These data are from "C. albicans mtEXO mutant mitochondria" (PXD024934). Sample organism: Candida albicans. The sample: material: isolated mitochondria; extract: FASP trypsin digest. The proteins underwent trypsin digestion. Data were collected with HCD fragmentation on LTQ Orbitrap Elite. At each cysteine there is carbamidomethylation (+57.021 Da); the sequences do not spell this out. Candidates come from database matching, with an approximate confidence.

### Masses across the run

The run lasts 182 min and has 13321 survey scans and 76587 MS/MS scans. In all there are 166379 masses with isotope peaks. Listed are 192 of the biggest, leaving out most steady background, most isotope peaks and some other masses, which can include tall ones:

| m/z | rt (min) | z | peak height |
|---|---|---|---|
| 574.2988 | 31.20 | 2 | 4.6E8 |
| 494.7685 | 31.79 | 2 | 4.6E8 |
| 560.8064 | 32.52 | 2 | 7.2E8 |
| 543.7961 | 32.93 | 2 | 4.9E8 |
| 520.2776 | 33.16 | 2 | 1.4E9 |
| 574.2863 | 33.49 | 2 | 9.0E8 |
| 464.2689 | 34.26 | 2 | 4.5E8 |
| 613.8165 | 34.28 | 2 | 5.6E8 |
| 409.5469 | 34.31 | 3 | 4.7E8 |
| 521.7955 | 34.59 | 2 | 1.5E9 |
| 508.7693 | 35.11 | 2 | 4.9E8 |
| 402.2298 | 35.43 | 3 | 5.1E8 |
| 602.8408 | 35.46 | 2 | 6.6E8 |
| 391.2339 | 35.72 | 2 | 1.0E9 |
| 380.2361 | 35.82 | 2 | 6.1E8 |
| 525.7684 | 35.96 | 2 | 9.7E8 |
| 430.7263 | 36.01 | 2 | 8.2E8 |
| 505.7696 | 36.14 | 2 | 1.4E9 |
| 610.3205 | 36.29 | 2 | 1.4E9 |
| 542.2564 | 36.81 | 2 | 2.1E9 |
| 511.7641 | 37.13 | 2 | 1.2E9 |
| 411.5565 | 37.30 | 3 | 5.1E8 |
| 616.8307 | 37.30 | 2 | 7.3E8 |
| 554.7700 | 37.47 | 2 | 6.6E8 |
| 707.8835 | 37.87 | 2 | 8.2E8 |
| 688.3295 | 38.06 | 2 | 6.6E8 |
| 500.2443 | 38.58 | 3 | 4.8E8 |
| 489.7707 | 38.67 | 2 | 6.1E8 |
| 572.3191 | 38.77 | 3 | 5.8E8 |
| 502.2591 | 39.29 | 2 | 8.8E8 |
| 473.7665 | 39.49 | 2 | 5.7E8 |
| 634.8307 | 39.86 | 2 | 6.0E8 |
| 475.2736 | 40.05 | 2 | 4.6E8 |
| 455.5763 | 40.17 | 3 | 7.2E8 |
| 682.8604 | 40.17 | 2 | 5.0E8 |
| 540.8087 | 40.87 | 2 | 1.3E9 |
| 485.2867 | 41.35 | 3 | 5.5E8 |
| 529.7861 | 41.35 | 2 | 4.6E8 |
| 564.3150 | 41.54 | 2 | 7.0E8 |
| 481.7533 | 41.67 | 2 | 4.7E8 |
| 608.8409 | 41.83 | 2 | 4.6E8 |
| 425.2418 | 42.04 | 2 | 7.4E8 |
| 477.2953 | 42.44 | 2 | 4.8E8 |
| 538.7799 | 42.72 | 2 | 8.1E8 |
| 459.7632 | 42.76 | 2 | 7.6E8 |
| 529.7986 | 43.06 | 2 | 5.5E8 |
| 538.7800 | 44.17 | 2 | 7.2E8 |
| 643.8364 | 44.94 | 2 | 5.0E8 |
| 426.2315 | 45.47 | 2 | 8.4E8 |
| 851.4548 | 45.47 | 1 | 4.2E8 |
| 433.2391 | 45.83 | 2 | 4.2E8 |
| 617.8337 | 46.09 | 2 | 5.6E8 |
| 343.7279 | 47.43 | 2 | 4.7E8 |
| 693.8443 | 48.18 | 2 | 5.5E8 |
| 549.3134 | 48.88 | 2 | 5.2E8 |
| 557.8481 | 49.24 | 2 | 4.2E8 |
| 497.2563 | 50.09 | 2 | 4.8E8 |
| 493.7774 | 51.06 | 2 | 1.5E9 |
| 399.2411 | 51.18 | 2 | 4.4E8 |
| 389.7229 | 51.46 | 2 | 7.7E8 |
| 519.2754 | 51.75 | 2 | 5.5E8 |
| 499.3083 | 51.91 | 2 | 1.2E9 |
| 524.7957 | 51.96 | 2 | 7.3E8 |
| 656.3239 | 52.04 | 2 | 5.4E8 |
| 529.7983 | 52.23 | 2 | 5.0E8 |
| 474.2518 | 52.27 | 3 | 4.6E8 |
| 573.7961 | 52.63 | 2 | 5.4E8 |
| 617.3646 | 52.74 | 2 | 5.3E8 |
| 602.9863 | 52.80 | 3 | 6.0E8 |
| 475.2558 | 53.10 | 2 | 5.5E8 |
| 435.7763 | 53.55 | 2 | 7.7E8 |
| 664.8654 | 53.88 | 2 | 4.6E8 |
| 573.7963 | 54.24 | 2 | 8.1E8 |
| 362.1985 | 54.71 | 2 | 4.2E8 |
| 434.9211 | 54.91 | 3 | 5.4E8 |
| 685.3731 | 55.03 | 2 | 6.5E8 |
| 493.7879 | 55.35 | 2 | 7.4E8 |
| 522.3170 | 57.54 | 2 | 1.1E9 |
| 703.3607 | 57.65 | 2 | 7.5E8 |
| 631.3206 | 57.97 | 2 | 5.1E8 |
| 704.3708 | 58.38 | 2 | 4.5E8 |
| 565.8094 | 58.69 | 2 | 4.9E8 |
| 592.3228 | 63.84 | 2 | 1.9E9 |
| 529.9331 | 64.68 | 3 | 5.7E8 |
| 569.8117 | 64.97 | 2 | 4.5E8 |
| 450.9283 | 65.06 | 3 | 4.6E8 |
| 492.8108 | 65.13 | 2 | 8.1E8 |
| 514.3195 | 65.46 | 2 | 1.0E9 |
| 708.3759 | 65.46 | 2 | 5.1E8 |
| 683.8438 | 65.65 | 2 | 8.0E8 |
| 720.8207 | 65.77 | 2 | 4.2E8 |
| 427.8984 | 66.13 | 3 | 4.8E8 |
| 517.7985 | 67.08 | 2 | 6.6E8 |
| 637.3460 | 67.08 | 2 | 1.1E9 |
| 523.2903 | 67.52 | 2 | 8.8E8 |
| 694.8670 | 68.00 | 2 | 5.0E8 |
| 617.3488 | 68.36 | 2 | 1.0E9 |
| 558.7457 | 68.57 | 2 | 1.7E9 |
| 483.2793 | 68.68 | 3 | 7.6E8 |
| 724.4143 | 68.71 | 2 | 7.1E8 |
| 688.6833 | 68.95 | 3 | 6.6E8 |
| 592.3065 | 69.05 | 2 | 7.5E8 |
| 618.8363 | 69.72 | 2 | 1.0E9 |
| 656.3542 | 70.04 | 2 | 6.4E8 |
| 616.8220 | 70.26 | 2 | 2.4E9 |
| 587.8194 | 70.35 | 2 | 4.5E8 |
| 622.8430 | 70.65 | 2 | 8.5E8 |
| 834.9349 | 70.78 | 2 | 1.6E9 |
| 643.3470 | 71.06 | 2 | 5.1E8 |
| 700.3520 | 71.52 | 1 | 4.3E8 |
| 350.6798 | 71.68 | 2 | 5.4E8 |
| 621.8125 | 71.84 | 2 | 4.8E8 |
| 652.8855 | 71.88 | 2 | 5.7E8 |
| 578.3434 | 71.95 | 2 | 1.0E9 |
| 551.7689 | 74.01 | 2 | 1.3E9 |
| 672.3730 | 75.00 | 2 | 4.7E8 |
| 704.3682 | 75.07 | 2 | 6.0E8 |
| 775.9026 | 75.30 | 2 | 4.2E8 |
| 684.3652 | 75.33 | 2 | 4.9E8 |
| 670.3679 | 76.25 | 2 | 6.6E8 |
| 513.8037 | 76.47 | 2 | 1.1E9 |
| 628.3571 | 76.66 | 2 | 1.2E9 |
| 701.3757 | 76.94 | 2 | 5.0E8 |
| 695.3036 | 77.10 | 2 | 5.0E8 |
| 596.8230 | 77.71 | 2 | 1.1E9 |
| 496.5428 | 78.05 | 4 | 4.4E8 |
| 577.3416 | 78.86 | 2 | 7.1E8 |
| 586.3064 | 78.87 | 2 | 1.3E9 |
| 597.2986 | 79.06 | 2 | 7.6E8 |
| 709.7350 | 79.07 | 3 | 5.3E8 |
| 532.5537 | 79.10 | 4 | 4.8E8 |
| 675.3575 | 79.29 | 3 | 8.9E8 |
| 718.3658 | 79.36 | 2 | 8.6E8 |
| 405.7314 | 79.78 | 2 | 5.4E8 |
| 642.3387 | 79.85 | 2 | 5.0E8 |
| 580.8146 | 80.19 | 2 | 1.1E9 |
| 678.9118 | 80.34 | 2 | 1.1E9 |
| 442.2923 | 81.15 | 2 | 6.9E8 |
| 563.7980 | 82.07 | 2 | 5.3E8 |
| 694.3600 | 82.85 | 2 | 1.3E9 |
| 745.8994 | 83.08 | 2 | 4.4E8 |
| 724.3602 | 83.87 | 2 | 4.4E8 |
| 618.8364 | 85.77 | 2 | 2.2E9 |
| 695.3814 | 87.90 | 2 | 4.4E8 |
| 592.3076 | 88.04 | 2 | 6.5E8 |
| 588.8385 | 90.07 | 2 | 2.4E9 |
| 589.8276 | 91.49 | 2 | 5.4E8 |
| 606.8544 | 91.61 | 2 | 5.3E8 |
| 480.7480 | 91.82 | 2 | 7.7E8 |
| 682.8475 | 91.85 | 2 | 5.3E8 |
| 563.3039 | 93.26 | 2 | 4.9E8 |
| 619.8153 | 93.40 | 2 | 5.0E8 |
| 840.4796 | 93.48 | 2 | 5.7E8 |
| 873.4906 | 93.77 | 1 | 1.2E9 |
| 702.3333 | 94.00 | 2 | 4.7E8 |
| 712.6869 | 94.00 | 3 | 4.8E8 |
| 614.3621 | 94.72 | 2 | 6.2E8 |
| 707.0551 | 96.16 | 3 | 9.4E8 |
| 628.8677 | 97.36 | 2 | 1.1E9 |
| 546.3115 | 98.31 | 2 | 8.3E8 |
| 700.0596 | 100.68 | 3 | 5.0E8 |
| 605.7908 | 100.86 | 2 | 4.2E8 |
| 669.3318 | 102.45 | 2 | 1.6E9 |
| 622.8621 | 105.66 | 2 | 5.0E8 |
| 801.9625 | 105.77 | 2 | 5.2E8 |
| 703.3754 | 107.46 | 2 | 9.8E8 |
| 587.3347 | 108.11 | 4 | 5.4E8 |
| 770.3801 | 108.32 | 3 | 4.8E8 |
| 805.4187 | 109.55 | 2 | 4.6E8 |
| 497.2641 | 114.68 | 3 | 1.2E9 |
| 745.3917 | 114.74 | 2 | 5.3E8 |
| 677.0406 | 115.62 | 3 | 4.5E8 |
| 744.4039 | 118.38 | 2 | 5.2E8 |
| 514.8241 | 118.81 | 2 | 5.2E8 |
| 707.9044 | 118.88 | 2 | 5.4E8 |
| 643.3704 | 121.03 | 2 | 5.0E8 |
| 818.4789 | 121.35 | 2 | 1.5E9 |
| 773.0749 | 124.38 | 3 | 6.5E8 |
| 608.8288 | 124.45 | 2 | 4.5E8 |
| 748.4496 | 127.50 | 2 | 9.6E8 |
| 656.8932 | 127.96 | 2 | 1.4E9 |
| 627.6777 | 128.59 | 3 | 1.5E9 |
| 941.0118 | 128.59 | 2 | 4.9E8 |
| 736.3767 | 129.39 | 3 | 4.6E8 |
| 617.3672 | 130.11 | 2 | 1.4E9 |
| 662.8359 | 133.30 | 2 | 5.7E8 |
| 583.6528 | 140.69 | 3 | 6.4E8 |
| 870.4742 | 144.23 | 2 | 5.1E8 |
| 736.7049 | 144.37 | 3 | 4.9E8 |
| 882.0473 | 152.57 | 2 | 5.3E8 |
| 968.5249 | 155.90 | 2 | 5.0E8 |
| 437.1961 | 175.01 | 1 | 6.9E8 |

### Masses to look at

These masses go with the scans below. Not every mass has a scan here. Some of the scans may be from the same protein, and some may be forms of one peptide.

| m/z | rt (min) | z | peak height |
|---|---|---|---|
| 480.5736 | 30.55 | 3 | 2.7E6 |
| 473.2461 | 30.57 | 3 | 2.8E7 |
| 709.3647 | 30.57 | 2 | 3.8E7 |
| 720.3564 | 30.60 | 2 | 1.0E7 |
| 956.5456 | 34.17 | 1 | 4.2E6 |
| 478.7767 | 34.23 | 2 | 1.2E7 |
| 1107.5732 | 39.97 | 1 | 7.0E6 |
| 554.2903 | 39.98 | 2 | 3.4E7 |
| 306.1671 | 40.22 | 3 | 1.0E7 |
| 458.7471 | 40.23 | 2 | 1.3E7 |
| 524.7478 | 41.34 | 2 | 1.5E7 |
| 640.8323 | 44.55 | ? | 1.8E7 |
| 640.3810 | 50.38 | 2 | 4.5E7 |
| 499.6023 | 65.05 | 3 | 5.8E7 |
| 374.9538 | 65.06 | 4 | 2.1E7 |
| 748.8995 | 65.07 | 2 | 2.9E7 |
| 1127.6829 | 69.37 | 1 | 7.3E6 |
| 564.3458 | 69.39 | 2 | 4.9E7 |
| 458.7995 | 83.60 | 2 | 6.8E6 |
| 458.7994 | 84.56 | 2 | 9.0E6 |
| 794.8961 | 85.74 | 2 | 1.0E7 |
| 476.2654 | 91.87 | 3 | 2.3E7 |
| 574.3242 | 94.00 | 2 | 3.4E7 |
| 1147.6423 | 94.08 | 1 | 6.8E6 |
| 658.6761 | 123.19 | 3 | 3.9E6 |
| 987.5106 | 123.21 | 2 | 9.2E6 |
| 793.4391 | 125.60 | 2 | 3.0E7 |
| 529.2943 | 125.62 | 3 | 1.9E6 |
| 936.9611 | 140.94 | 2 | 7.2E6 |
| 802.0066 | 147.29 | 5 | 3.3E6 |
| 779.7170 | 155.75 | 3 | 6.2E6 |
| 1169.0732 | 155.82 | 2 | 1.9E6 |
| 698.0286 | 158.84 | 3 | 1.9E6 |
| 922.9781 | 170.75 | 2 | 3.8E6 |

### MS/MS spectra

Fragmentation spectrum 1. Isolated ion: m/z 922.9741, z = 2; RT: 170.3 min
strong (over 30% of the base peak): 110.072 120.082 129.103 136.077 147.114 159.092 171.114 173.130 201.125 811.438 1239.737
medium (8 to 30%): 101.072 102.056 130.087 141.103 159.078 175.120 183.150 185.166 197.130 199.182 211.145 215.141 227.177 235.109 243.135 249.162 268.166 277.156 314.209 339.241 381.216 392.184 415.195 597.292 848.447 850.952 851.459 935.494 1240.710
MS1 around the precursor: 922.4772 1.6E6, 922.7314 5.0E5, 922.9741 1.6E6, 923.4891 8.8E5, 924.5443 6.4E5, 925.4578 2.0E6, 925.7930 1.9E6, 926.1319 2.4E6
Matched peaks:
147.11 y1
381.22 y3
597.29 y5
201.13 b2
314.21 b3
129.10 y1-H2O
130.09 y1-NH3
173.13 a2
102.06 immonium E
120.08 immonium F
Suggested sequence: SLLFSATVDEAISEFSK isolated at M+1 (0.45)
From: ATP-dependent RNA helicase MSS116, mitochondrial (MSS116, Q5APM7), if the peptide is right

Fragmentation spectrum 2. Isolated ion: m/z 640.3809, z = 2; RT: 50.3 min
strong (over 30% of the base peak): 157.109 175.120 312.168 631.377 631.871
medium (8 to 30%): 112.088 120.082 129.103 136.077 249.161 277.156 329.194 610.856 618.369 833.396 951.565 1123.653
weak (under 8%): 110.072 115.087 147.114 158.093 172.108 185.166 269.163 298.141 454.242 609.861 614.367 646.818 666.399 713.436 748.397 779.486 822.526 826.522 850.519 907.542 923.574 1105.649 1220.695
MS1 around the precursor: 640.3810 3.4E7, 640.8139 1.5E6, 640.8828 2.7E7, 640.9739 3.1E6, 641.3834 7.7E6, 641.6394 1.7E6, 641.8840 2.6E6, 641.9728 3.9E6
Matched peaks:
175.12 y1
329.19 y3
614.37 y6
713.44 y7
826.52 y8
1123.65 y11
454.24 b4
666.40 b6
779.49 b7
850.52 b8
951.57 b9
1105.65 b11
157.11 y1-H2O
158.09 y1-NH3
312.17 y3-NH3
822.53 a8
923.57 a9
631.38 p-H2O 2+
631.87 p-NH3 2+
298.14 internal-PAE
112.09 immonium R-NH3
Suggested sequence: RPAEIVIATPGR (0.99)
From: ATP-dependent RNA helicase MSS116, mitochondrial (MSS116, Q5APM7)

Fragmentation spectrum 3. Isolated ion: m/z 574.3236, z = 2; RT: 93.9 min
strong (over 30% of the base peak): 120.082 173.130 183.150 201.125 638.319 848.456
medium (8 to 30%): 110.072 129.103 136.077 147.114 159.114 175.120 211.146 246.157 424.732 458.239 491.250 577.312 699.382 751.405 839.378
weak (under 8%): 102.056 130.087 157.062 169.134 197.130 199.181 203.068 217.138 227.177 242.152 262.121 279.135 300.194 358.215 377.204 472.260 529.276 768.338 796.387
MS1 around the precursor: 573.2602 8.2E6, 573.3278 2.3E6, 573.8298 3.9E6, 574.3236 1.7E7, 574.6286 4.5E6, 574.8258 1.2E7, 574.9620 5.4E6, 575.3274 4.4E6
Matched peaks:
147.11 y1
377.20 y3
491.25 y4
638.32 y5
751.41 y6
848.46 y7
424.73 y7 2+
201.13 b2
300.19 b3
129.10 y1-H2O
130.09 y1-NH3
173.13 a2
169.13 internal-VP-CO
183.15 internal-PI-CO
197.13 internal-VP
211.15 internal-PI
262.12 internal-FN
358.22 internal-PIF
472.26 internal-PIFN
102.06 immonium E
120.08 immonium F
Suggested sequence: SLVPIFNTEK (0.99)
From: ATP-dependent RNA helicase MSS116, mitochondrial (MSS116, Q5APM7)

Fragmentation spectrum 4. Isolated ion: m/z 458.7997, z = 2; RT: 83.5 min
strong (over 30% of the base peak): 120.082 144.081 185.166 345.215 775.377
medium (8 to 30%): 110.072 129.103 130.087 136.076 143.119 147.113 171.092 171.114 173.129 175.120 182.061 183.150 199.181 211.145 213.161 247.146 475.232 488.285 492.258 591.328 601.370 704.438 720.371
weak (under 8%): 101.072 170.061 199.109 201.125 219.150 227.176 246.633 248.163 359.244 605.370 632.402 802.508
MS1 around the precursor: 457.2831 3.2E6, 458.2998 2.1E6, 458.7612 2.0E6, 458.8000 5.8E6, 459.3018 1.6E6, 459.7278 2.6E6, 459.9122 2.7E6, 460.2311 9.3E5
Matched peaks:
147.11 y1
248.16 y2
345.22 y3
605.37 y5
704.44 y6
213.16 b2
129.10 y1-H2O
130.09 y1-NH3
185.17 a2
120.08 immonium F
Suggested sequence: VIVFLPTK (0.99)
From: ATP-dependent RNA helicase MSS116, mitochondrial (MSS116, Q5APM7)

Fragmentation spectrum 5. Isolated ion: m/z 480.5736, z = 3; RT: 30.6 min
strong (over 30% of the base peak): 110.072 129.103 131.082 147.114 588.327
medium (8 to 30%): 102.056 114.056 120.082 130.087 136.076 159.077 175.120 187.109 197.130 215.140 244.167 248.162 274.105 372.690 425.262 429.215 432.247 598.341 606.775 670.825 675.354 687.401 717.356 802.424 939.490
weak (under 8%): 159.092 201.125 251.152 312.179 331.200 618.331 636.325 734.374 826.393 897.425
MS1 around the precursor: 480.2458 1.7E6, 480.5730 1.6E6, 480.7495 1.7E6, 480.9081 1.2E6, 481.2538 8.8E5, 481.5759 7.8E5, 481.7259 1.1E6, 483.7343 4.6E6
Matched peaks:
147.11 y1
248.16 y2
432.25 y4
826.39 y8
606.78 y12 2+
670.83 y13 2+
129.10 y1-H2O
130.09 y1-NH3
102.06 immonium E
Suggested sequence: VKEDAAGSDLPSTK with a sodium ion in place of a proton (+21.982 Da); the site is not settled (0.90)
From: ATP-dependent RNA helicase MSS116, mitochondrial (MSS116, Q5APM7)

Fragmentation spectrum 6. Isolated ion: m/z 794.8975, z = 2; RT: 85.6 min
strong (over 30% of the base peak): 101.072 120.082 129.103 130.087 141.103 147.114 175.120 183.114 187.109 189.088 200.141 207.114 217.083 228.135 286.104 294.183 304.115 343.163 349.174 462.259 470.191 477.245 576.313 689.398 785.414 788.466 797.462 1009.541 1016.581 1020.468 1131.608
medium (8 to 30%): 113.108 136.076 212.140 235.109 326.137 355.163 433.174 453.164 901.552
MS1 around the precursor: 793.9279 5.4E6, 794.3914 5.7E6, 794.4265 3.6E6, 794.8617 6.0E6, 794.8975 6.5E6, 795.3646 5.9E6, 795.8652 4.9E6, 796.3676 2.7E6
Matched peaks:
147.11 y1
294.18 y2
1009.54 y8
217.08 b2
304.12 b3
129.10 y1-H2O
130.09 y1-NH3
286.10 b3-H2O
433.17 b4-H2O
189.09 a2
101.07 immonium Q
120.08 immonium F
Suggested sequence: SESFQPVKFEDFK isolated at M+1 (0.80)
From: ATP-dependent RNA helicase MSS116, mitochondrial (MSS116, Q5APM7), if the peptide is right

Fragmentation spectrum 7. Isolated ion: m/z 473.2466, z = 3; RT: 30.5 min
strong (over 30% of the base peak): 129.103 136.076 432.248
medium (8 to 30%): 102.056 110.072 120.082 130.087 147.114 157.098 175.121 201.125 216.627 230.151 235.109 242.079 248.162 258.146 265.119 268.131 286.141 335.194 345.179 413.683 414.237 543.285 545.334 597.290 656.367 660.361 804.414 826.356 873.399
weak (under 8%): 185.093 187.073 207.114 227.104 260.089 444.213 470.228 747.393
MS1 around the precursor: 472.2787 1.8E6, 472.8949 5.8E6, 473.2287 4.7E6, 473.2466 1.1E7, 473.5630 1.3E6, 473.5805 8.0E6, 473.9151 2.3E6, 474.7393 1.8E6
Against scan 5, the neutral mass is about 21.98 Da lighter. Shared peaks include that scan's y1, y2 and y4. Moved by the same mass: that scan's y8 to 804.41.
Matched peaks:
147.11 y1
248.16 y2
335.19 y3
432.25 y4
216.63 y4 2+
545.33 y5
660.36 y6
747.39 y7
804.41 y8
543.29 b5
873.40 b9
129.10 y1-H2O
130.09 y1-NH3
230.15 y2-H2O
414.24 y4-H2O
597.29 b6-NH3
157.10 internal-PS-CO
185.09 internal-PS
187.07 internal-DA
242.08 internal-GSD-H2O
258.15 internal-KE
260.09 internal-GSD
268.13 internal-PST-H2O
286.14 internal-PST
444.21 internal-KEDA
102.06 immonium E
Suggested sequence: VKEDAAGSDLPSTK (0.99)
From: ATP-dependent RNA helicase MSS116, mitochondrial (MSS116, Q5APM7)

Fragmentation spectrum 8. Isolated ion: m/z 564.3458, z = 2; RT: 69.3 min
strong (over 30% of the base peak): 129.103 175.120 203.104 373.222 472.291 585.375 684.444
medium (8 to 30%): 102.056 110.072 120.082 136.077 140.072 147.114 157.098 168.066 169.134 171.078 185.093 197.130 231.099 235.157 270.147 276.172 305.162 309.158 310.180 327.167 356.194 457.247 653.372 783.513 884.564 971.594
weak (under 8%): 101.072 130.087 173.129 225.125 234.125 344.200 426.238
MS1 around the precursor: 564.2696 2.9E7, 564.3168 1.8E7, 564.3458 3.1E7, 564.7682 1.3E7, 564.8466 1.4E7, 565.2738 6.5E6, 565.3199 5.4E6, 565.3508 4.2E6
Matched peaks:
175.12 y1
373.22 y3
472.29 y4
585.38 y5
684.44 y6
783.51 y7
884.56 y8
971.59 y9
157.10 b2
356.19 y3-NH3
327.17 b4-H2O
426.24 b5-H2O
129.10 a2
169.13 internal-VP-CO
197.13 internal-VP
Suggested sequence: GVSTVVLVPTR (0.99)
From: ATP-dependent RNA helicase MSS116, mitochondrial (MSS116, Q5APM7)

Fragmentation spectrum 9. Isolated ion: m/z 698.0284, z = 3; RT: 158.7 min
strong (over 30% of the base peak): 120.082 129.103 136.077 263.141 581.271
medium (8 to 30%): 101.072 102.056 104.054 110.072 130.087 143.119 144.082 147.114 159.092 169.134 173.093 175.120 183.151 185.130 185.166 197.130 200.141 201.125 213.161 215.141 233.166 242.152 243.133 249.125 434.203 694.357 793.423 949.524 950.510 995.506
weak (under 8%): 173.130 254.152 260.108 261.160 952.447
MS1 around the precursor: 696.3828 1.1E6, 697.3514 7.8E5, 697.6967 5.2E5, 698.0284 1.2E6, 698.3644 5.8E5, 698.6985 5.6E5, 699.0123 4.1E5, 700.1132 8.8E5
Matched peaks:
175.12 y1
581.27 y5-NH3
694.36 y6-NH3
102.06 a1
249.13 a2
173.09 internal-AT
185.13 internal-LA
233.17 internal-FL-CO
242.15 internal-LQ
261.16 internal-FL
101.07 immonium Q
104.05 immonium M
110.07 immonium H
120.08 immonium F
136.08 immonium Y
Suggested sequence: EFLATMVGYLQQLQSAHR (0.60)
From: ATP-dependent RNA helicase MSS116, mitochondrial (MSS116, Q5APM7), if the peptide is right

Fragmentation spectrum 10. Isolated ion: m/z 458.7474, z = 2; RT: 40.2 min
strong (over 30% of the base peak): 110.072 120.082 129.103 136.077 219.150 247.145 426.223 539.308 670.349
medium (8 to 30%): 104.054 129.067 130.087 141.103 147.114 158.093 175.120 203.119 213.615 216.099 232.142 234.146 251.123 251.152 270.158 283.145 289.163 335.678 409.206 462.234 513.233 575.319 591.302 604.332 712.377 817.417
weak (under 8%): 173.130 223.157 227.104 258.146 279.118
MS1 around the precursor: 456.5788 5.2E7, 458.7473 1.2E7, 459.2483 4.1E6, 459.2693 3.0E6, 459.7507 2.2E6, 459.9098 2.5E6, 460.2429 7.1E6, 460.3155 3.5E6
Matched peaks:
175.12 y1
232.14 y2
289.16 y3
426.22 y4
213.62 y4 2+
539.31 y5
270.16 y5 2+
670.35 y6
335.68 y6 2+
817.42 y7
247.15 b2
158.09 y1-NH3
219.15 a2
223.16 internal-LH-CO
251.12 internal-FM-CO
251.15 internal-LH
279.12 internal-FM
104.05 immonium M
110.07 immonium H
120.08 immonium F
Suggested sequence: VFMLHGGR (0.99)
From: ATP-dependent RNA helicase MSS116, mitochondrial (MSS116, Q5APM7)

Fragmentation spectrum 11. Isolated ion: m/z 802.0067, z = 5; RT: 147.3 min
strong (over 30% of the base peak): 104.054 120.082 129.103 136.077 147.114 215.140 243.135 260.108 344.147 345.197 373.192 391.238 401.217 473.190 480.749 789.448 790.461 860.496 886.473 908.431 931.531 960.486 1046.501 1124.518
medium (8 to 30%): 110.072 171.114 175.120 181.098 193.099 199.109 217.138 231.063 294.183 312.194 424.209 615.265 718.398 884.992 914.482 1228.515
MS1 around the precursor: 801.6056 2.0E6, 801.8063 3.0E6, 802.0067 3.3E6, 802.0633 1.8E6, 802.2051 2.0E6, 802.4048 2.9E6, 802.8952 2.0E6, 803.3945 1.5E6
Matched peaks:
147.11 y1
391.24 y3
914.48 y8
231.06 b2
344.15 b3
473.19 b4
129.10 y1-H2O
104.05 immonium M
110.07 immonium H
Suggested sequence: DDLEIPENIHQQLIECTDGIDKVNVSLSELHGIMK isolated at M+3 (0.45)
From: ATP-dependent RNA helicase MSS116, mitochondrial (MSS116, Q5APM7), if the peptide is right

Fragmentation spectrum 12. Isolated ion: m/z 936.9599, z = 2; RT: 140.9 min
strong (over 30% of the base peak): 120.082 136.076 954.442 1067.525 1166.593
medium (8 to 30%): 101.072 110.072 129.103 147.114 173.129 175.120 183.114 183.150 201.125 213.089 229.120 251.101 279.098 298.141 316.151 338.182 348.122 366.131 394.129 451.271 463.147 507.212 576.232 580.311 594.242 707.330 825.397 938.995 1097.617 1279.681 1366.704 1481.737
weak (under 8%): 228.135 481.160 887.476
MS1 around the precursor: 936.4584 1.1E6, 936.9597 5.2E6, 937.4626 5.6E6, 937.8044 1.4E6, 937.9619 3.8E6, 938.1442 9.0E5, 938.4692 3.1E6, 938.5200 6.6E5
Matched peaks:
175.12 y1
338.18 y2
451.27 y3
580.31 y4
825.40 y6
954.44 y7
1067.53 y8
1166.59 y9
1279.68 y10
1366.70 y11
1481.74 y12
229.12 b2
507.21 b4
594.24 b5
707.33 b6
576.23 b5-H2O
201.13 a2
279.10 internal-DY
298.14 internal-DSL-H2O
316.15 internal-DSL
348.12 internal-YDS-H2O
366.13 internal-YDS
394.13 internal-DYD
481.16 internal-DYDS
136.08 immonium Y
Suggested sequence: LDYDSLVIENMELYR (0.99)
From: ATP-dependent RNA helicase MSS116, mitochondrial (MSS116, Q5APM7)

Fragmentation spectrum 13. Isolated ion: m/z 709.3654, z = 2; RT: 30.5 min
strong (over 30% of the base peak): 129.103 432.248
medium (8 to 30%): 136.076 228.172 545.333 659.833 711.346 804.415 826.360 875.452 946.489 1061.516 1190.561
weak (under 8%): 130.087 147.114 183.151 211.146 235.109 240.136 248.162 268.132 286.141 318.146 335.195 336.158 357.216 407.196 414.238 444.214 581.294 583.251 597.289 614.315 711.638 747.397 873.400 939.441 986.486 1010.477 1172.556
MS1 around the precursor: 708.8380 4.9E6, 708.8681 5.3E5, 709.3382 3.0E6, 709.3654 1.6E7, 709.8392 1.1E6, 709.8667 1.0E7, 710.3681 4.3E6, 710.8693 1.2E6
The same neutral mass as scan 7, at another charge and at about the same time. The peaks in common include that scan's b9, y1, y2, y3, y4, y5, y7 and y8.
Matched peaks:
147.11 y1
248.16 y2
335.20 y3
432.25 y4
545.33 y5
747.40 y7
804.42 y8
875.45 y9
946.49 y10
1061.52 y11
1190.56 y12
659.83 y13 2+
228.17 b2
357.22 b3
614.32 b6
873.40 b9
986.49 b10
129.10 y1-H2O
130.09 y1-NH3
414.24 y4-H2O
1172.56 y12-H2O
211.15 b2-NH3
597.29 b6-NH3
268.13 internal-PST-H2O
286.14 internal-PST
444.21 internal-KEDA
Suggested sequence: VKEDAAGSDLPSTK (0.99)
From: ATP-dependent RNA helicase MSS116, mitochondrial (MSS116, Q5APM7)
Likely interfering peptide: ATYAALGGDGHNNR, charge 2, m/z 708.84; its peaks: b3 336.16, b4 407.20, y8 826.36, y9 939.44, y10 1010.48

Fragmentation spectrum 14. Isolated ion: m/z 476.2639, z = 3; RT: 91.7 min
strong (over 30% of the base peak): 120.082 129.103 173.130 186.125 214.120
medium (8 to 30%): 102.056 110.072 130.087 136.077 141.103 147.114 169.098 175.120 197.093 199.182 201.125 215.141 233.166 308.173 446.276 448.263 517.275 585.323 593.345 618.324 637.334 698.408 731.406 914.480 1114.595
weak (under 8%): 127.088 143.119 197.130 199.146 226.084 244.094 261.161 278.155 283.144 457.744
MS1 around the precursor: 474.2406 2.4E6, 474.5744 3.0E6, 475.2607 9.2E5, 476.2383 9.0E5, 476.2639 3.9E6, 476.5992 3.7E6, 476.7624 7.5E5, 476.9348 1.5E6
Matched peaks:
147.11 y1
278.16 y2
448.26 y4
585.32 y5
698.41 y6
914.48 y8
457.74 y8 2+
1114.60 y10
214.12 b2
129.10 y1-H2O
130.09 y1-NH3
197.09 b2-NH3
186.13 a2
308.17 internal-LHG
102.06 immonium E
110.07 immonium H
Suggested sequence: VNVSLSELHGIMK (0.99)
From: ATP-dependent RNA helicase MSS116, mitochondrial (MSS116, Q5APM7)

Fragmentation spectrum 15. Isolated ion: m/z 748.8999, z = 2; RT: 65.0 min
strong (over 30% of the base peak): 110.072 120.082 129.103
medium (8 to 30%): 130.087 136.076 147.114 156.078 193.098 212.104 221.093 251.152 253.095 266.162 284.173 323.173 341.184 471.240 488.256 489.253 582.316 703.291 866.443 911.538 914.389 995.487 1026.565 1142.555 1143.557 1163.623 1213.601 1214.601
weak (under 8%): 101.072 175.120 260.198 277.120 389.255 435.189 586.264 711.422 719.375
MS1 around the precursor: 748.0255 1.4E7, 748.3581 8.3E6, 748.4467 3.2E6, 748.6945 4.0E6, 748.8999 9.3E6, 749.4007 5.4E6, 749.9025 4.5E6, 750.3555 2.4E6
Matched peaks:
147.11 y1
284.17 y2
711.42 y6
911.54 y8
1026.57 y9
1163.62 y10
582.32 y10 2+
221.09 b2
471.24 b4
586.26 b5
129.10 y1-H2O
130.09 y1-NH3
266.16 y2-H2O
193.10 a2
251.15 internal-IH
253.10 internal-HD
110.07 immonium H
136.08 immonium Y
Suggested sequence: GYIHDSIINSLHK (0.99)
From: ATP-dependent RNA helicase MSS116, mitochondrial (MSS116, Q5APM7)
Likely interfering peptide: DTKEDNPNIAFEFNSENKK, charge 3, m/z 747.36; its peaks: y3 389.26, b6 703.29, y6 719.38, y7 866.44, b8 914.39, y8 995.49, y9 1142.56

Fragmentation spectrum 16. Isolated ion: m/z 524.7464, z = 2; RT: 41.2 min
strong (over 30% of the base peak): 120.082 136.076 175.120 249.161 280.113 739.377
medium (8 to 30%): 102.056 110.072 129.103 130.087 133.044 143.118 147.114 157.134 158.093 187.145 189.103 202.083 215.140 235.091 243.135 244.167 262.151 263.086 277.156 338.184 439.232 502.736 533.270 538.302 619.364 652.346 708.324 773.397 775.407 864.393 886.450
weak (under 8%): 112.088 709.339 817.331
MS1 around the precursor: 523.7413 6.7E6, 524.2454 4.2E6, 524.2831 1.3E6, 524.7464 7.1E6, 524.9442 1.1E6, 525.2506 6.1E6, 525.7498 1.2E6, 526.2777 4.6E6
Matched peaks:
175.12 y1
338.18 y2
439.23 y3
538.30 y4
652.35 y5
739.38 y6
886.45 y7
158.09 y1-NH3
133.04 a1
280.11 a2
202.08 internal-SN
112.09 immonium R-NH3
120.08 immonium F
136.08 immonium Y
Suggested sequence: CFSNVTYR isolated at M+2 (0.99)
From: ATP-dependent RNA helicase MSS116, mitochondrial (MSS116, Q5APM7)

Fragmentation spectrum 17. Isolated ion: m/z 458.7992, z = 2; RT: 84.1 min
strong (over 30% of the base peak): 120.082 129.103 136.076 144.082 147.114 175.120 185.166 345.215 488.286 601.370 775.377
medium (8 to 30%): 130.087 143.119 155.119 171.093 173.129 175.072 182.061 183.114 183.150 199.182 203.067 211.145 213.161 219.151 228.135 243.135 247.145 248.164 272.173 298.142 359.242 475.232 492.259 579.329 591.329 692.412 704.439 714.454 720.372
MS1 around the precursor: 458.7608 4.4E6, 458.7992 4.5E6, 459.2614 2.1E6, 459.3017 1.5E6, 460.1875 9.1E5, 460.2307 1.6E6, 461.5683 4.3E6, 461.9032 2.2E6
Same precursor as scan 4. Shared peaks include that scan's b2, y1, y2, y3 and y6.
Matched peaks:
147.11 y1
248.16 y2
345.22 y3
704.44 y6
213.16 b2
129.10 y1-H2O
130.09 y1-NH3
185.17 a2
120.08 immonium F
Suggested sequence: VIVFLPTK (0.90)
From: ATP-dependent RNA helicase MSS116, mitochondrial (MSS116, Q5APM7)
Likely interfering peptide: DSILELAR, charge 2, m/z 458.76; its peaks: y1 175.12, b2 203.07, y3 359.24, y4 488.29, y5 601.37, y6 714.45

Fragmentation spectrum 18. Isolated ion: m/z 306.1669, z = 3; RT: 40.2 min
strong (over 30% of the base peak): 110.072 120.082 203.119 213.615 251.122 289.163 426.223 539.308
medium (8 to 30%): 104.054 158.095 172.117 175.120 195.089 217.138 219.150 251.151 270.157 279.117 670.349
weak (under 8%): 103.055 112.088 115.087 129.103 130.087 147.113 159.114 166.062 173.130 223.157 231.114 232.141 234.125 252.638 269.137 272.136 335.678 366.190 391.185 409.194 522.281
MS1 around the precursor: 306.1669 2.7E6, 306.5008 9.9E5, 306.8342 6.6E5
The same neutral mass as scan 10, in a different charge state and at about the same time. Shared peaks include that scan's y2, y3, y4, y4 2+, y5, y5 2+, y6 and y6 2+.
Matched peaks:
175.12 y1
232.14 y2
289.16 y3
426.22 y4
213.62 y4 2+
539.31 y5
270.16 y5 2+
670.35 y6
335.68 y6 2+
158.10 y1-NH3
272.14 y3-NH3
409.19 y4-NH3
522.28 y5-NH3
219.15 a2
195.09 internal-HG
223.16 internal-LH-CO
251.12 internal-FM-CO
251.15 internal-LH
279.12 internal-FM
104.05 immonium M
110.07 immonium H
112.09 immonium R-NH3
120.08 immonium F
Suggested sequence: VFMLHGGR (0.99)
From: ATP-dependent RNA helicase MSS116, mitochondrial (MSS116, Q5APM7)

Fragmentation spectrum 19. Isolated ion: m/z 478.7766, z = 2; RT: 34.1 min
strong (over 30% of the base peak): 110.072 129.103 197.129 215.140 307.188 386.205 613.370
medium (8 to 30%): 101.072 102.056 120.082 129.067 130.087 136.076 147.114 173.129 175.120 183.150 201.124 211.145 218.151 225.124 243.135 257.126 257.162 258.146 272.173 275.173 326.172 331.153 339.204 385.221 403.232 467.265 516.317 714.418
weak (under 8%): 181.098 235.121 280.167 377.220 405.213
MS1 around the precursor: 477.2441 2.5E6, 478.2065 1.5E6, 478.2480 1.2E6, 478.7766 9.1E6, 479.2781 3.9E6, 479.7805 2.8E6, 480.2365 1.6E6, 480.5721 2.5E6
Matched peaks:
147.11 y1
275.17 y2
403.23 y3
516.32 y4
613.37 y5
307.19 y5 2+
714.42 y6
243.14 b2
129.10 y1-H2O
130.09 y1-NH3
257.16 y2-H2O
258.15 y2-NH3
385.22 y3-H2O
386.21 y3-NH3
225.12 b2-H2O
326.17 b3-H2O
102.06 a1
215.14 a2
183.15 internal-PI-CO
211.15 internal-PI
257.13 internal-QQ
339.20 internal-PIQ
467.27 internal-PIQQ
101.07 immonium Q
Suggested sequence: ELTPIQQK (0.99)
From: ATP-dependent RNA helicase MSS116, mitochondrial (MSS116, Q5APM7)

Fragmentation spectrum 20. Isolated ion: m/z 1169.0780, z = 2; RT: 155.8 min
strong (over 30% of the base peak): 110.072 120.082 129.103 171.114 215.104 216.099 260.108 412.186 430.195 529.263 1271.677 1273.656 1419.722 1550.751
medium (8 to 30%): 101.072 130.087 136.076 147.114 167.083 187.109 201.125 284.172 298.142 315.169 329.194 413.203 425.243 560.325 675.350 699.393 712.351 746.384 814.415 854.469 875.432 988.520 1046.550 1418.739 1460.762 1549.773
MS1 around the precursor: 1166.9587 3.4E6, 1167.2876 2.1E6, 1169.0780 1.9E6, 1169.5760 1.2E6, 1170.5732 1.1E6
Matched peaks:
147.11 y1
284.17 y2
560.33 y4
675.35 y5
746.38 y6
988.52 y8
1271.68 y11
1418.74 y12
1549.77 y13
215.10 b2
430.20 b4
529.26 b5
129.10 y1-H2O
130.09 y1-NH3
298.14 b3-H2O
412.19 b4-H2O
187.11 a2
201.13 internal-VT
216.10 internal-TN
260.11 internal-MQ
315.17 internal-VTN
413.20 internal-PSVE
101.07 immonium Q
110.07 immonium H
120.08 immonium F
136.08 immonium Y
Suggested sequence: DVTNVMQMFPSVEIADYIHK (0.98)
From: ATP-dependent RNA helicase MSS116, mitochondrial (MSS116, Q5APM7)

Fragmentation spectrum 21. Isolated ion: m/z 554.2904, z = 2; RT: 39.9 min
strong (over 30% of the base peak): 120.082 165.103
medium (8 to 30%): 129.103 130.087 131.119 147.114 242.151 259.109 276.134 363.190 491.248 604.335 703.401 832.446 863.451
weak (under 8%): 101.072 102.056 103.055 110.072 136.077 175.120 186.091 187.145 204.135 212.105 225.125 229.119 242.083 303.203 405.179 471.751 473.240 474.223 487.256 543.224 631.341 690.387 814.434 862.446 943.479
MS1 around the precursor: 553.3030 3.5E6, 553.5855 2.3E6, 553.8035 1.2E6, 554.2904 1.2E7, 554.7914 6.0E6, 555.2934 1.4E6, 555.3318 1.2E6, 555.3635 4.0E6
Matched peaks:
147.11 y1
363.19 y3
491.25 y4
604.34 y5
703.40 y6
832.45 y7
276.13 b2
405.18 b3
129.10 y1-H2O
130.09 y1-NH3
473.24 y4-H2O
474.22 y4-NH3
814.43 y7-H2O
943.48 y8-NH3
471.75 y8-H2O 2+
259.11 b2-NH3
229.12 internal-EV
242.15 internal-IQ
101.07 immonium Q
102.06 immonium E
120.08 immonium F
Suggested sequence: FQEVIQSEK (0.99)
From: ATP-dependent RNA helicase MSS116, mitochondrial (MSS116, Q5APM7)

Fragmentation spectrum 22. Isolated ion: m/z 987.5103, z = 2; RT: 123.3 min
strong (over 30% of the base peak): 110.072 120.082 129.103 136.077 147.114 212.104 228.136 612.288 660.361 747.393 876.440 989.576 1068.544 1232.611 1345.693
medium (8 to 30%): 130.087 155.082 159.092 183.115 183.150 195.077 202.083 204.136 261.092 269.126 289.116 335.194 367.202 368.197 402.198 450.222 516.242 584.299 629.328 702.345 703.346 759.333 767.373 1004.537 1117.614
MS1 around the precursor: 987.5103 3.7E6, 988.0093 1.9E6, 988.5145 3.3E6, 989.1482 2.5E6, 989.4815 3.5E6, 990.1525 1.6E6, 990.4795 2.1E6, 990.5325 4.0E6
Matched peaks:
147.11 y1
335.19 y3
450.22 y4
660.36 y6
747.39 y7
876.44 y8
1232.61 y11
1345.69 y12
228.14 b2
402.20 b4
516.24 b5
629.33 b6
129.10 y1-H2O
130.09 y1-NH3
289.12 internal-NSS
Suggested sequence: LNSSNIIDQIESPLDSTK (0.99)
From: ATP-dependent RNA helicase MSS116, mitochondrial (MSS116, Q5APM7)

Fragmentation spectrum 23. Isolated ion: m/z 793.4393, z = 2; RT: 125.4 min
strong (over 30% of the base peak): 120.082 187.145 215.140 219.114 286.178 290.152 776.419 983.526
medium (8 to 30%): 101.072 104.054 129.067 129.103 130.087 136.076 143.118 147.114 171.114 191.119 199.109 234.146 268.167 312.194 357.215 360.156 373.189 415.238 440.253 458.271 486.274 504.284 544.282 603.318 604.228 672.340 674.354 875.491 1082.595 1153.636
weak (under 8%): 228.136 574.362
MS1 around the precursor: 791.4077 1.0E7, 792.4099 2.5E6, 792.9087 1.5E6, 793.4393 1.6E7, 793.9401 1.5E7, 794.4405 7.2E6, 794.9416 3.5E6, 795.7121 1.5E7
Matched peaks:
147.11 y1
544.28 y4
672.34 y5
983.53 y8
1082.60 y9
1153.64 y10
215.14 b2
286.18 b3
504.28 b5
129.10 y1-H2O
130.09 y1-NH3
268.17 b3-H2O
415.24 b4-H2O
486.27 b5-H2O
187.15 a2
143.12 internal-AV-CO
171.11 internal-AV
191.12 internal-AF-CO
199.11 internal-PT
219.11 internal-AF
290.15 internal-AFA
312.19 internal-PTL
440.25 internal-PTLQ
603.32 internal-PTLQY
674.35 internal-PTLQYA
101.07 immonium Q
120.08 immonium F
136.08 immonium Y
Suggested sequence: TLAFAVPTLQYAYK (0.99)
From: ATP-dependent RNA helicase MSS116, mitochondrial (MSS116, Q5APM7)

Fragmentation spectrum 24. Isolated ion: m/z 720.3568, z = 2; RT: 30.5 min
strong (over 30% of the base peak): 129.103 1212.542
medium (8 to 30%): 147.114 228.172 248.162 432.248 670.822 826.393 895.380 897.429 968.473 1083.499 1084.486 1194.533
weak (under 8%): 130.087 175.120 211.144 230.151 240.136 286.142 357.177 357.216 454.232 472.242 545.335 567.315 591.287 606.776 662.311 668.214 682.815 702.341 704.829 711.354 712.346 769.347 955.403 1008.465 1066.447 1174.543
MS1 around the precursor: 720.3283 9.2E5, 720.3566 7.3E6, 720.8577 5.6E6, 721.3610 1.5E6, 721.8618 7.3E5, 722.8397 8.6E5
The same neutral mass as scan 5, in a different charge state and at about the same time. Recurring here: that scan's y1, y2, y4, y8, y12 2+ and y13 2+.
Matched peaks:
147.11 y1
248.16 y2
432.25 y4
545.34 y5
826.39 y8
897.43 y9
968.47 y10
1083.50 y11
1212.54 y12
606.78 y12 2+
670.82 y13 2+
228.17 b2
357.22 b3
472.24 b4
895.38 b9
1008.47 b10
129.10 y1-H2O
130.09 y1-NH3
230.15 y2-H2O
1194.53 y12-H2O
662.31 y13-NH3 2+
211.14 b2-NH3
454.23 b4-H2O
1174.54 b12-H2O
711.35 p-H2O 2+
286.14 internal-PST
Suggested sequence: VKEDAAGSDLPSTK and a sodium ion in place of a proton (+21.982 Da), position not fixed by the fragments (0.90)
From: ATP-dependent RNA helicase MSS116, mitochondrial (MSS116, Q5APM7)

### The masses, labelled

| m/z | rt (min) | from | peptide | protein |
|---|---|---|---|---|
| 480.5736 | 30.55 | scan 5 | VKEDAAGSDLPSTK and a sodium ion in place of a proton (+21.982 Da), position not fixed by the fragments | MSS116 |
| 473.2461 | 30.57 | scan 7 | VKEDAAGSDLPSTK | MSS116 |
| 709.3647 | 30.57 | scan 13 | VKEDAAGSDLPSTK | MSS116 |
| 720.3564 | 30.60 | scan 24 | VKEDAAGSDLPSTK, carrying a sodium ion in place of a proton (+21.982 Da) at an undetermined site | MSS116 |
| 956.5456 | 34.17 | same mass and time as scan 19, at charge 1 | ELTPIQQK | MSS116 |
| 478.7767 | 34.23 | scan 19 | ELTPIQQK | MSS116 |
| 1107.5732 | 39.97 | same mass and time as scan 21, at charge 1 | FQEVIQSEK | MSS116 |
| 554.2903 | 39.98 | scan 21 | FQEVIQSEK | MSS116 |
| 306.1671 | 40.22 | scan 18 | VFMLHGGR | MSS116 |
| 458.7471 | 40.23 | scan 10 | VFMLHGGR | MSS116 |
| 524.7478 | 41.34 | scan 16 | CFSNVTYR isolated at M+2 | MSS116 |
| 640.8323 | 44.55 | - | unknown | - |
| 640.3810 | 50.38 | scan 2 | RPAEIVIATPGR | MSS116 |
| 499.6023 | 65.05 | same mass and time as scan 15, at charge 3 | GYIHDSIINSLHK | MSS116 |
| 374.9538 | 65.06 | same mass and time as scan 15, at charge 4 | GYIHDSIINSLHK | MSS116 |
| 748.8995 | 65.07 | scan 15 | GYIHDSIINSLHK | MSS116 |
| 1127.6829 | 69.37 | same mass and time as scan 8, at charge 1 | GVSTVVLVPTR | MSS116 |
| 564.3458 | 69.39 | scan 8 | GVSTVVLVPTR | MSS116 |
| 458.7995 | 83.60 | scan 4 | VIVFLPTK | MSS116 |
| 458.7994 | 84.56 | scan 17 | VIVFLPTK | MSS116 |
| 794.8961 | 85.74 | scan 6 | SESFQPVKFEDFK isolated at M+1 (uncertain) | MSS116, if the peptide is right |
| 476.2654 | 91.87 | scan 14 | VNVSLSELHGIMK | MSS116 |
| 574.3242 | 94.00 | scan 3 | SLVPIFNTEK | MSS116 |
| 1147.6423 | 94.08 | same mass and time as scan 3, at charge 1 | SLVPIFNTEK | MSS116 |
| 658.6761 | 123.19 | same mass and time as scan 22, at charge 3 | LNSSNIIDQIESPLDSTK | MSS116 |
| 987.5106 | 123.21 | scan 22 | LNSSNIIDQIESPLDSTK | MSS116 |
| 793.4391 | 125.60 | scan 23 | TLAFAVPTLQYAYK | MSS116 |
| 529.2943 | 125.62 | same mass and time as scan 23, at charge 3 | TLAFAVPTLQYAYK | MSS116 |
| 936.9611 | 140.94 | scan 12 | LDYDSLVIENMELYR | MSS116 |
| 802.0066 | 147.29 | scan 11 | DDLEIPENIHQQLIECTDGIDKVNVSLSELHGIMK isolated at M+3 (only a guess) | MSS116, if the peptide is right |
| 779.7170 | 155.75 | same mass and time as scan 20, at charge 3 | DVTNVMQMFPSVEIADYIHK | MSS116 |
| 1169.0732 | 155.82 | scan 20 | DVTNVMQMFPSVEIADYIHK | MSS116 |
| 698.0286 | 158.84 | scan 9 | EFLATMVGYLQQLQSAHR (uncertain) | MSS116, if the peptide is right |
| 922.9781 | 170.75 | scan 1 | SLLFSATVDEAISEFSK isolated at M+1 (only a guess) | MSS116, if the peptide is right |

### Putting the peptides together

- Scans 2, 3, 4, 5, 7, 8, 10, 12, 13, 14, 15, 16, 17, 18, 19, 20, 21, 22, 23 and 24: 15 peptides of ATP-dependent RNA helicase MSS116, mitochondrial (MSS116, Q5APM7). These scans cover residues 57-70, 92-104, 109-126, 139-152, 157-167, 207-218, 232-239, 329-341, 348-355, 383-390, 424-443, 479-505 and 524-538 of its 668 residues. Scans 1, 6, 9 and 11 may belong here too.